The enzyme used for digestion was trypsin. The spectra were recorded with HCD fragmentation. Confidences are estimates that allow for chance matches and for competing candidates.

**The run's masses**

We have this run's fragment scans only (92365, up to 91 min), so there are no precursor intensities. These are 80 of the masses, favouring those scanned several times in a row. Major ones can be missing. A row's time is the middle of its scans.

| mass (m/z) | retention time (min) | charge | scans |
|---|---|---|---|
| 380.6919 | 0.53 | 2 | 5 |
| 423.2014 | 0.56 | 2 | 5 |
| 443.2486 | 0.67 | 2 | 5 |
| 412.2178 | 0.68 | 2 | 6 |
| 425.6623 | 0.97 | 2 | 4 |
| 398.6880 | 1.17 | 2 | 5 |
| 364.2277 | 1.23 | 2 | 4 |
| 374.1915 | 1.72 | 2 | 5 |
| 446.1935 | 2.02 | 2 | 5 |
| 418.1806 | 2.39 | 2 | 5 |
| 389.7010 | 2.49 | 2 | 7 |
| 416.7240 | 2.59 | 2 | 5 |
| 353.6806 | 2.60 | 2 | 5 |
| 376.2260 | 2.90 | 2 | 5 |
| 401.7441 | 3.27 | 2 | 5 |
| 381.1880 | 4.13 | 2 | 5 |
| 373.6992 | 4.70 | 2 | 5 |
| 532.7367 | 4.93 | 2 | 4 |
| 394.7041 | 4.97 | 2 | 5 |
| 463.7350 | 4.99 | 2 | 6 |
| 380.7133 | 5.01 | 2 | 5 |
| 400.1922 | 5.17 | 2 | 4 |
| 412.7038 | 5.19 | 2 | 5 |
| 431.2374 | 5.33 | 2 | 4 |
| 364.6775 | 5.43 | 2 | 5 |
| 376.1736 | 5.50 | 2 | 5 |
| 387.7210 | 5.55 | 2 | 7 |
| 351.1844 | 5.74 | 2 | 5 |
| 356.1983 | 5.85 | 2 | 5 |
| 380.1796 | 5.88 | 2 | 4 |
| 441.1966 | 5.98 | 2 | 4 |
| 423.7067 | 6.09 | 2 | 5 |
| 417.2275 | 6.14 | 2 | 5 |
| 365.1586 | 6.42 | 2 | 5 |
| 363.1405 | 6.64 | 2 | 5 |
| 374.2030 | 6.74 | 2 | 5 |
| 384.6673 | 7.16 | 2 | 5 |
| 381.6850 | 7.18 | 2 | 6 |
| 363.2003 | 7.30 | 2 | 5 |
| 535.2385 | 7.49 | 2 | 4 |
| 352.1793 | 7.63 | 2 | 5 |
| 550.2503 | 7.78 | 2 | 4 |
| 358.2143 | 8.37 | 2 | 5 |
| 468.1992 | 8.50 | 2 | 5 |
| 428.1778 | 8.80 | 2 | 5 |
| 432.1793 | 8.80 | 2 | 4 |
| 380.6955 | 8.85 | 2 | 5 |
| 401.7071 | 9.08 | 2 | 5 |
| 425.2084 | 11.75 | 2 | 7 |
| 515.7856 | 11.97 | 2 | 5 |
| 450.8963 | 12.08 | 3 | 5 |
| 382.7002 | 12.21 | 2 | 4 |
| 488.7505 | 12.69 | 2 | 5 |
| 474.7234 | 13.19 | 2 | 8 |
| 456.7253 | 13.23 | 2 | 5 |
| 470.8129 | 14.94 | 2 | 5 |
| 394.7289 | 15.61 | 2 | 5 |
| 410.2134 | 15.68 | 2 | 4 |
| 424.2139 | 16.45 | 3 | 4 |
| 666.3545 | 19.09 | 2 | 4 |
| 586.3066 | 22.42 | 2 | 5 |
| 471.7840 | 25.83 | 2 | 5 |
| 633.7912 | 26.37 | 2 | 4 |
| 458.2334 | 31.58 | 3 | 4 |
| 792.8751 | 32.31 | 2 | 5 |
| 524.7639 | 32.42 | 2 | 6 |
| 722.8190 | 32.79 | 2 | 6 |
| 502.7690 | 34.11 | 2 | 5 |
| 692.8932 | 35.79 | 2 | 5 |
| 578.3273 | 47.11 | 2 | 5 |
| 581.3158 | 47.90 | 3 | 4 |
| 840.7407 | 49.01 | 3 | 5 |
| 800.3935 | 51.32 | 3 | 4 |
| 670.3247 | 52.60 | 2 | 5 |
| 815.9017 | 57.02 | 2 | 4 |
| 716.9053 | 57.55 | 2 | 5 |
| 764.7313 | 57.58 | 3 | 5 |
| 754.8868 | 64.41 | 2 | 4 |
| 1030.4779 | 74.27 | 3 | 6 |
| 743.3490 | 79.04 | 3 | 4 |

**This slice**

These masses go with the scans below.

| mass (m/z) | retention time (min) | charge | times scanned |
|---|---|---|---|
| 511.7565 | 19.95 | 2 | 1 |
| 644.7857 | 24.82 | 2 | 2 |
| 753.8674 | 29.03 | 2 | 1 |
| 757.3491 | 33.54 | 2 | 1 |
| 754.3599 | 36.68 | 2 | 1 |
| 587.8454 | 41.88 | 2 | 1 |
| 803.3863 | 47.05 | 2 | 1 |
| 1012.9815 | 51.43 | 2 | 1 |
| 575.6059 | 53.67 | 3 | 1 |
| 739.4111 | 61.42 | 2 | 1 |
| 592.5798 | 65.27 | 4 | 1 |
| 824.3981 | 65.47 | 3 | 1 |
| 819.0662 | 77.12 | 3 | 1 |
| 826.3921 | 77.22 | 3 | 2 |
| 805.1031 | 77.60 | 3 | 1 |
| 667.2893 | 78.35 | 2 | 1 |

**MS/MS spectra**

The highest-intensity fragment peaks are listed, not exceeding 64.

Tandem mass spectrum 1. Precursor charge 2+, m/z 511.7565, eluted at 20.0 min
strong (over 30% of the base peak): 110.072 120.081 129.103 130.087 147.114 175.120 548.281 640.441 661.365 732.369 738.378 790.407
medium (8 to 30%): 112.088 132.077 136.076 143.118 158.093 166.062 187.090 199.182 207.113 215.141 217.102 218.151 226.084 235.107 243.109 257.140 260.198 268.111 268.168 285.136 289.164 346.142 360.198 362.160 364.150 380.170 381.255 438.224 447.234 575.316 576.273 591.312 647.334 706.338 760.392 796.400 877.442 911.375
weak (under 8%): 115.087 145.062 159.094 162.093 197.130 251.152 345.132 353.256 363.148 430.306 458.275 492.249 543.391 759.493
Peaks accounted for: y1 = 175.120, y3 = 360.198, y7++ = 438.224, b3 = 447.234, b4 = 576.273, y1-NH3 = 158.093, a4 = 548.281, immonium R-NH3 = 112.088, immonium F = 120.081, immonium W = 159.094
Candidates, best first:
1. FWLESQGR	45%
2. anything else	55%

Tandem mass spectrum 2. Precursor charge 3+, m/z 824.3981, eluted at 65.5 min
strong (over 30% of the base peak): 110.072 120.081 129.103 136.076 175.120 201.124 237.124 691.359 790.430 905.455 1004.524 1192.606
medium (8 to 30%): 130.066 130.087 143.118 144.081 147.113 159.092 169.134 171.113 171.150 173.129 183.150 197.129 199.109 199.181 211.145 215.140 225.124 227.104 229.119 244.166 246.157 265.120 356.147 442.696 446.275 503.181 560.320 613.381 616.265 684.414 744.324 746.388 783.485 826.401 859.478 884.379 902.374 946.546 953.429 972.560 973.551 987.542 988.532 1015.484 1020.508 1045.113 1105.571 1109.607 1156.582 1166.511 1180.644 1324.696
Peaks accounted for: y1 = 175.120, y2 = 246.157, y4 = 446.275, y5 = 560.320, y6 = 691.359, y7 = 790.430, y8 = 905.455, y9 = 1004.524, y10 = 1105.571, y11 = 1192.606, b2 = 265.120, b10 = 1166.511, a2 = 237.124, internal PEE = 356.147, internal PEEM[+15.9949] = 503.181, internal PEEM[+15.9949]I = 616.265, internal PEEM[+15.9949]IQ = 744.324, immonium Y = 136.076
Candidates, best first:
1. TYPEEM[+15.9949]IQTGISTVDVMNSIAR	99%

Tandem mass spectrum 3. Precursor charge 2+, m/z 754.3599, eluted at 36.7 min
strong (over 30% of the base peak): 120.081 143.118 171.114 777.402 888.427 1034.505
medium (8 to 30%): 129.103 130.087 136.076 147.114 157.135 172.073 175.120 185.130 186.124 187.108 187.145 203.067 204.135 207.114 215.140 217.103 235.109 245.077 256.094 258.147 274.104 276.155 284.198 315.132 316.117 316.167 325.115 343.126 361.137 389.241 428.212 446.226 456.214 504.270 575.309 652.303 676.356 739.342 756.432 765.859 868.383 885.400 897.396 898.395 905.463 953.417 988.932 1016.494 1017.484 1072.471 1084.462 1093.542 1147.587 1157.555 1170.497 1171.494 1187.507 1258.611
Peaks accounted for: y1 = 147.114, y2 = 276.155, y3 = 389.241, y4 = 504.270, y5 = 575.309, y6 = 676.356, y7 = 777.402, y8 = 905.463, y9 = 1034.505, y10 = 1147.587, b2 = 203.067, b4 = 361.137, y1-H2O = 129.103, y1-NH3 = 130.087, y2-H2O = 258.147, y8-NH3 = 888.427, y9-H2O = 1016.494, y9-NH3 = 1017.484, b4-H2O = 343.126, b5-H2O = 456.214, internal N[+0.9840]GT-H2O = 256.094, internal N[+0.9840]GT = 274.104
Candidates, best first:
1. SN[+0.9840]GTLEQTTADLEK	98%

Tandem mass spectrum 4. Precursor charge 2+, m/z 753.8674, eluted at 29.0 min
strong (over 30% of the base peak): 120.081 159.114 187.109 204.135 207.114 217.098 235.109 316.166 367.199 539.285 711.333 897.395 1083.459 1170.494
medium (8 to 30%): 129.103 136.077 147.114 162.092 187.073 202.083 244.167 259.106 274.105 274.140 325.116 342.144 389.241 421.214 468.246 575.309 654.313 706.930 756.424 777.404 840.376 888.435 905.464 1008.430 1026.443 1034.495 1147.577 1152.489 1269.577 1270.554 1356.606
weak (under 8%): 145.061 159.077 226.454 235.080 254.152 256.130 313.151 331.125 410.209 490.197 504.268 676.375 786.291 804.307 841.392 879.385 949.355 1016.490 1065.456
Against scan 3, this peptide measures about 0.99 Da lighter. Recurring here: that scan's y1, y3, y4, y5, y7, y8, y9 and y10. Moved by the same mass: scan 3's b2 to 202.083.
Peaks accounted for: y1 = 147.114, y3 = 389.241, y4 = 504.268, y5 = 575.309, y7 = 777.404, y8 = 905.464, y9 = 1034.495, y10 = 1147.577, b2 = 202.083, b3 = 259.106, y1-H2O = 129.103, y8-NH3 = 888.435, y9-H2O = 1016.490, b4-H2O = 342.144
Candidates, best first:
1. SNGTLEQTTADLEK	90%
Another precursor seems to contribute: FSVSGEGEGDATYGK/2 at m/z 752.33, with y2 = 204.135, b2 = 235.109, y3 = 367.199, y4 = 468.246, y5 = 539.285, y6 = 654.313, y7 = 711.333, y8 = 840.376, y9 = 897.395, y10 = 1026.443, y11 = 1083.459, y12 = 1170.494, y14 = 1356.606

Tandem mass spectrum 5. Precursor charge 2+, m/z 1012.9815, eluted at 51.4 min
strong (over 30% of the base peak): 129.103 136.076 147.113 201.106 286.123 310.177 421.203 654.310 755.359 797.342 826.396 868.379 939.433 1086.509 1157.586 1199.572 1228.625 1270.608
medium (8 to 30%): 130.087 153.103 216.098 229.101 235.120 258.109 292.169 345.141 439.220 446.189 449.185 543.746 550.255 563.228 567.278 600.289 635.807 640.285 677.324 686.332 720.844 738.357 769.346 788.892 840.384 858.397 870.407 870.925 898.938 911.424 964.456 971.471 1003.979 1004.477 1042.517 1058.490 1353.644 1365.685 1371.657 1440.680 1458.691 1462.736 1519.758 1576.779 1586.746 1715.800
Peaks accounted for: y1 = 147.113, y2 = 310.177, y3 = 439.220, y4 = 567.278, y5 = 654.310, y6 = 755.359, y7 = 826.396, y10 = 1157.586, y11 = 1228.625, y12 = 1365.685, y13 = 1462.736, y14 = 1519.758, y15 = 1576.779, y15++ = 788.892, y17++ = 898.938, y18++ = 964.456, b2 = 229.101, b3 = 286.123, b4 = 449.185, b6 = 563.228, b8 = 797.342, b9 = 868.379, b11++ = 543.746, b12 = 1199.572, b12++ = 600.289, b13 = 1270.608, b13++ = 635.807, b14 = 1371.657, b14++ = 686.332, b15 = 1458.691, b16 = 1586.746, b17 = 1715.800, b17++ = 858.397, y1-H2O = 129.103, y1-NH3 = 130.087, y4-NH3 = 550.255, b14-H2O = 1353.644, b14-H2O++ = 677.324, b15-H2O = 1440.680, b15-H2O++ = 720.844, a2 = 201.106, a8 = 769.346, a9 = 840.384, p-H2O++ = 1003.979, p-NH3++ = 1004.477, internal SQ = 216.098, internal PH = 235.120, internal QE = 258.109, internal SQE = 345.141, internal TSQE = 446.189, immonium Y = 136.076
Candidates, best first:
1. PMGYGGPHAAFLATSQEYK	99%

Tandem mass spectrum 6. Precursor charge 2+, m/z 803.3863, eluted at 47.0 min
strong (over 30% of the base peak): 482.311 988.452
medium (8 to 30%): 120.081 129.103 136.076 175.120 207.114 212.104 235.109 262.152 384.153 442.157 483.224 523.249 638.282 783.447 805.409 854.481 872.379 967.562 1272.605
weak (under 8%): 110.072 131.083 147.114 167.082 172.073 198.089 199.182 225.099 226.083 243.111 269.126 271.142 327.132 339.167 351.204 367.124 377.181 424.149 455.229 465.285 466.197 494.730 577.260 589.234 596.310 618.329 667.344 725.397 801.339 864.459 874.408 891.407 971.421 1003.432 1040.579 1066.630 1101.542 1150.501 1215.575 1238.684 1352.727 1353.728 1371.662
Peaks accounted for: y1 = 175.120, y2 = 262.152, y3 = 377.181, y5 = 577.260, y7 = 891.407, y8 = 988.452, y8++ = 494.730, y9 = 1101.542, y10 = 1215.575, y11 = 1272.605, y12 = 1371.662, b2 = 235.109, b6 = 618.329, y8-NH3 = 971.421, a2 = 207.114, internal VGN = 271.142, immonium Y = 136.076
Candidates, best first:
1. AYVGNLPWQAEDSR	99%

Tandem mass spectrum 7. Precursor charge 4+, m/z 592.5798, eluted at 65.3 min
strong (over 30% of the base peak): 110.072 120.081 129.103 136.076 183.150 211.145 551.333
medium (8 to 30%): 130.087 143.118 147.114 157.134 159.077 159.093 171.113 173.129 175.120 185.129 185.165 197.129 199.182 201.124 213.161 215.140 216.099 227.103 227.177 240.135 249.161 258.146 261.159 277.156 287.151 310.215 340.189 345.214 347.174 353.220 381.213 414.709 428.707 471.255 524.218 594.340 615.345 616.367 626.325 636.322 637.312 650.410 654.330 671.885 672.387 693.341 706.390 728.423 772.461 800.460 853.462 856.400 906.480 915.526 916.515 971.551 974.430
Peaks accounted for: y1 = 147.114, y5 = 551.333, y6 = 650.410, y8 = 915.526, y11++ = 615.345, y12++ = 671.885, y13++ = 728.423, y15++ = 800.460, b5 = 654.330, y1-H2O = 129.103, y1-NH3 = 130.087, y7-NH3++ = 381.213, b4-NH3 = 524.218, b5-H2O = 636.322, b5-NH3 = 637.312, a2 = 287.151, internal IGS-H2O = 240.135, internal IGS = 258.146, internal PEL = 340.189, immonium H = 110.072, immonium W = 159.093, y12++ iso1 = 672.387
Candidates, best first:
1. QWPELIGSLLSNIHQVPAHVK at M+1	90%

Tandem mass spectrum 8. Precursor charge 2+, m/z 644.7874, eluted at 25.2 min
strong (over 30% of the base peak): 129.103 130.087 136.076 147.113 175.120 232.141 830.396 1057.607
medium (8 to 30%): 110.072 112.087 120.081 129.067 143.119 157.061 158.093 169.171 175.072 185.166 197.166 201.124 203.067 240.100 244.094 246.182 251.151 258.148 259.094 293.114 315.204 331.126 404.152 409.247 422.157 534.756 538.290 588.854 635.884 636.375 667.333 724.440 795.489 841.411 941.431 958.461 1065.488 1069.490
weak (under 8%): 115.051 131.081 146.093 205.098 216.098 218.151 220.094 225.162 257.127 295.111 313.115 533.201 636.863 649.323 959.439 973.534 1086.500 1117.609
Peaks accounted for: y1 = 147.113, y2 = 246.182, y3 = 409.247, y4 = 538.290, y5 = 667.333, y6 = 830.396, y7 = 958.461, b2 = 203.067, b3 = 331.126, y1-H2O = 129.103, y1-NH3 = 130.087, y5-H2O = 649.323, y7-NH3 = 941.431, y8-NH3 = 1069.490, y8-H2O++ = 534.756, b3-H2O = 313.115, a2 = 175.072, internal YEE = 422.157, immonium Y = 136.076
Candidates, best first:
1. SDQQYEEYVK	99%

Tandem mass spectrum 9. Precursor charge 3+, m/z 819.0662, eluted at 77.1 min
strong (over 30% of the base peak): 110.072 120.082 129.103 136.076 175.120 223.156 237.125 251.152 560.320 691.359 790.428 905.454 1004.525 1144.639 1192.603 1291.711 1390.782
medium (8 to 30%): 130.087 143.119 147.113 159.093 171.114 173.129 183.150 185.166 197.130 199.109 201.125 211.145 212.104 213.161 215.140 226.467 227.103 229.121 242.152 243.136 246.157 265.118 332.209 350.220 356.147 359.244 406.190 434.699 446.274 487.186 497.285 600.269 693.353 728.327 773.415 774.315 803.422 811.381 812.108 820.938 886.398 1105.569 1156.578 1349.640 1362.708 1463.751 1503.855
Relative to scan 2, the neutral mass is about 16.00 Da lighter. Shared peaks include that scan's y4, y5, y6, y7, y8, y9, y10 and y11.
Peaks accounted for: y1 = 175.120, y2 = 246.157, y3 = 359.244, y4 = 446.274, y5 = 560.320, y6 = 691.359, y7 = 790.428, y8 = 905.454, y9 = 1004.525, y10 = 1105.569, y11 = 1192.603, y13 = 1362.708, y14 = 1463.751, b2 = 265.118, a2 = 237.125, internal PEE = 356.147, internal PEEM = 487.186, internal PEEMI = 600.269, immonium Y = 136.076
Candidates, best first:
1. TYPEEMIQTGISTVDVMNSIAR	99%

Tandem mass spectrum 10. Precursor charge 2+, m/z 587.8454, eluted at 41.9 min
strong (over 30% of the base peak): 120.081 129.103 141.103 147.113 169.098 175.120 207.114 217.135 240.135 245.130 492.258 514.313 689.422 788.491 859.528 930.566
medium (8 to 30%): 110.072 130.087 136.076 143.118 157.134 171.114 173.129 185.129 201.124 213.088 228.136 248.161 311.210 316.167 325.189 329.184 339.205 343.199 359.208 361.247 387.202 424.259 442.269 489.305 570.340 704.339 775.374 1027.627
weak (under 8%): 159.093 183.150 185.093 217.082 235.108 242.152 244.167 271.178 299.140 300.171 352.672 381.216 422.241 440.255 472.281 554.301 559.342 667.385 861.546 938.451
Peaks accounted for: y1 = 147.113, y2 = 248.161, y3 = 361.247, y4 = 489.305, y6 = 689.422, y7 = 788.491, y8 = 859.528, y9 = 930.566, y10 = 1027.627, y10++ = 514.313, b2 = 245.130, b3 = 316.167, b4 = 387.202, y1-H2O = 129.103, y1-NH3 = 130.087, y4-NH3 = 472.281, a2 = 217.135, a4 = 359.208, internal PA-CO = 141.103, internal AV-CO = 143.118, internal PA = 169.098, internal AV = 171.114, internal VT-CO = 173.129, internal VT = 201.124, internal VQ = 228.136, internal PAA = 240.135, internal QI = 242.152, internal QIT-H2O = 325.189, internal TVQ = 329.184, internal PAAV = 339.205, internal QIT = 343.199, internal PAAVT = 440.255, internal TVQI = 442.269, immonium F = 120.081
Candidates, best first:
1. FPAAVTVQITK	99%

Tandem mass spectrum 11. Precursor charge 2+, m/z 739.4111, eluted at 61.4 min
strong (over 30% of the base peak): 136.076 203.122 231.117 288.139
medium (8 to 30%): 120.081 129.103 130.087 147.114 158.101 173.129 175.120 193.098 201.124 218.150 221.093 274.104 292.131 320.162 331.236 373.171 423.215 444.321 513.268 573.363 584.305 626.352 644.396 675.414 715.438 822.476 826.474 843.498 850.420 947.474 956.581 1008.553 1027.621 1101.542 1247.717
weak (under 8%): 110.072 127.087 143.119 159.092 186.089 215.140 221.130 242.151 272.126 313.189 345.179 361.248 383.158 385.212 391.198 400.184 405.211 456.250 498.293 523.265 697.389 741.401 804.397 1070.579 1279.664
Peaks accounted for: y1 = 147.114, y2 = 218.150, y3 = 331.236, y4 = 444.321, y5 = 573.363, y6 = 644.396, y7 = 715.438, y8 = 843.498, y9 = 956.581, y10 = 1027.621, y12 = 1247.717, b2 = 231.117, b3 = 288.139, y1-H2O = 129.103, y1-NH3 = 130.087, y2-NH3 = 201.124, y8-NH3 = 826.474, a2 = 203.122, internal GY-CO = 193.098, internal GY = 221.093, internal LQ = 242.151, internal AAE = 272.126, internal GYA = 292.131, internal ALQ = 313.189, internal VGY = 320.162, internal AAEI = 385.212, internal VGYA = 391.198, internal QAAE = 400.184, immonium Y = 136.076
Candidates, best first:
1. MVGYALQAAEILAK	99%

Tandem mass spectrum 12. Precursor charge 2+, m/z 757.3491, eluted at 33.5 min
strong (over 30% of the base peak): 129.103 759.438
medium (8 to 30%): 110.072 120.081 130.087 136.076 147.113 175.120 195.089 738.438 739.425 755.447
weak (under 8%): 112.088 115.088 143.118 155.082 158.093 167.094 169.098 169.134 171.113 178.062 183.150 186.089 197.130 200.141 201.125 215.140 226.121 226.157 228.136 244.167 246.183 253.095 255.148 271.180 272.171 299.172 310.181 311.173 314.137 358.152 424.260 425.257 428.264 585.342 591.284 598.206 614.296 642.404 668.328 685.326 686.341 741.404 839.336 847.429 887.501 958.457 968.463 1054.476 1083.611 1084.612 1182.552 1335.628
Peaks accounted for: nothing assigned
Candidates, best first: unidentified

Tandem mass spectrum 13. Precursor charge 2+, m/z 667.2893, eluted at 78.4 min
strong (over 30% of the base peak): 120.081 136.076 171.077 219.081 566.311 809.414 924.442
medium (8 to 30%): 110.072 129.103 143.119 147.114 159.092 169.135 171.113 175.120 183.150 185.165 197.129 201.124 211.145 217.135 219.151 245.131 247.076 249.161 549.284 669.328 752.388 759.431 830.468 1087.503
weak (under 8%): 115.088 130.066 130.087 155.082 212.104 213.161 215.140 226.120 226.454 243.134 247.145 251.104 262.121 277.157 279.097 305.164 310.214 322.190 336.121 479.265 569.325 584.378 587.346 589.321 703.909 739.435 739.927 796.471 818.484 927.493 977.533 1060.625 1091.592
Peaks accounted for: nothing assigned
Candidates, best first: none found

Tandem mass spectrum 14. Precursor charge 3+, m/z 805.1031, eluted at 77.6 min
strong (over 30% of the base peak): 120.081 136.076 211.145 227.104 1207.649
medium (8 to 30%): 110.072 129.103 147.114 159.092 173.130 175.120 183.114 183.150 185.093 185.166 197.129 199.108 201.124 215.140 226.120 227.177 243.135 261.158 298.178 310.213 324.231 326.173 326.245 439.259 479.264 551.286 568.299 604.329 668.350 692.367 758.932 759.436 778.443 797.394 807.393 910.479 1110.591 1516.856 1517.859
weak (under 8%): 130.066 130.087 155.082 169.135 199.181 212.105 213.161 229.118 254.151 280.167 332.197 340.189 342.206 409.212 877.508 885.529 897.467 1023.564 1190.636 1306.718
Peaks accounted for: y1 = 175.120, y5 = 668.350, y6 = 797.394, y7 = 910.479, y8 = 1023.564, y9 = 1110.591, y10 = 1207.649, y10++ = 604.329, y11 = 1306.718, y13 = 1516.856, y13++ = 758.932, b2 = 201.124, b8 = 897.467, b2-H2O = 183.114, b4-H2O = 409.212, a2 = 173.130, internal PSI-H2O = 280.167, internal PSI = 298.178, internal PLV = 310.213, internal PEV = 326.173, internal LEP = 340.189, internal EVL = 342.206, internal PEVL = 439.259, internal PEVLE = 568.299, immonium H = 110.072, y13++ iso1 = 759.436, y13 iso1 = 1517.859
Candidates, best first:
1. LSEPEVLEPLVPSILENLEHR	98%

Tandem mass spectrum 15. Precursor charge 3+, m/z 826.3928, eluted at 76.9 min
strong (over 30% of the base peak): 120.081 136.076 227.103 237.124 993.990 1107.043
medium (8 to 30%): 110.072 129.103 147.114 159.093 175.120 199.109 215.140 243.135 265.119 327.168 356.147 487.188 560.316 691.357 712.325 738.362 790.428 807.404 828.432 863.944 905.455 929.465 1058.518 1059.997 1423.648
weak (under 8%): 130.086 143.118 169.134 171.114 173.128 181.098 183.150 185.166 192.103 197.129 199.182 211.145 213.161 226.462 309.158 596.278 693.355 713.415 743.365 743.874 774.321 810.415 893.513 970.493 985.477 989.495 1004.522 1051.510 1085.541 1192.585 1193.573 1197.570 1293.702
Peaks accounted for: nothing assigned
Candidates, best first: no confident match

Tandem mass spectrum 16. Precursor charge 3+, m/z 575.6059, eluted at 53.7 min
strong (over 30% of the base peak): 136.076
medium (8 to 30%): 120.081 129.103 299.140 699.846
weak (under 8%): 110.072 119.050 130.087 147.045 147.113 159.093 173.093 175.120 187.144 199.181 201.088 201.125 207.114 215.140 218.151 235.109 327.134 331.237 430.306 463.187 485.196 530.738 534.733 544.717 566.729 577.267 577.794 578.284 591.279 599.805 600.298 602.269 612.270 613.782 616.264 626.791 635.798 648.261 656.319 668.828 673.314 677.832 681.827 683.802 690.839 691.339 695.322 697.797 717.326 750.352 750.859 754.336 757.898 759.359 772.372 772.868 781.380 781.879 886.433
Peaks accounted for: y1 = 147.113, y2 = 218.151, y3 = 331.237, y4 = 430.306, y11++ = 599.805, y13++ = 699.846, y14++ = 781.380, b2 = 327.134, y1-H2O = 129.103, y1-NH3 = 130.087, y2-NH3 = 201.125, y13-H2O++ = 690.839, y13-NH3++ = 691.339, y14-H2O++ = 772.372, y14-NH3++ = 772.868, a2 = 299.140, internal AE-CO = 173.093, internal TL-CO = 187.144, internal AE = 201.088, internal YA-CO = 207.114, internal TL = 215.140, internal YA = 235.109, immonium Y = 136.076, y14++ iso1 = 781.879
Candidates, best first:
1. YYAETVSTLNDVLAK with a calcium ion in place of two protons (+37.947 Da) (unlocalised)	90%

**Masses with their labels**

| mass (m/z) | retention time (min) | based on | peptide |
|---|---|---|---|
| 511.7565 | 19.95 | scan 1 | FWLESQGR (only a guess) |
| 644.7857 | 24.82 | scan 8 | SDQQYEEYVK |
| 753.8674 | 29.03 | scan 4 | SNGTLEQTTADLEK |
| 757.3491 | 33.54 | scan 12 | unknown |
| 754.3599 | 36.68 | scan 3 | SN[+0.9840]GTLEQTTADLEK |
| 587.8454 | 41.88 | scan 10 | FPAAVTVQITK |
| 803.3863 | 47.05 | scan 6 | AYVGNLPWQAEDSR |
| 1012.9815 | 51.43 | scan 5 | PMGYGGPHAAFLATSQEYK |
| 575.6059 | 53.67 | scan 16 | YYAETVSTLNDVLAK with a calcium ion in place of two protons (+37.947 Da) (unlocalised) |
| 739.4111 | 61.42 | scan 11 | MVGYALQAAEILAK |
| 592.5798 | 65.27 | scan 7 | QWPELIGSLLSNIHQVPAHVK at M+1 |
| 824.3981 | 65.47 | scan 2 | TYPEEM[+15.9949]IQTGISTVDVMNSIAR |
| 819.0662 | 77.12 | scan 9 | TYPEEMIQTGISTVDVMNSIAR |
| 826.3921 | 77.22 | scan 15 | unknown |
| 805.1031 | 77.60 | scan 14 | LSEPEVLEPLVPSILENLEHR |
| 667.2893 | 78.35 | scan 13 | unknown |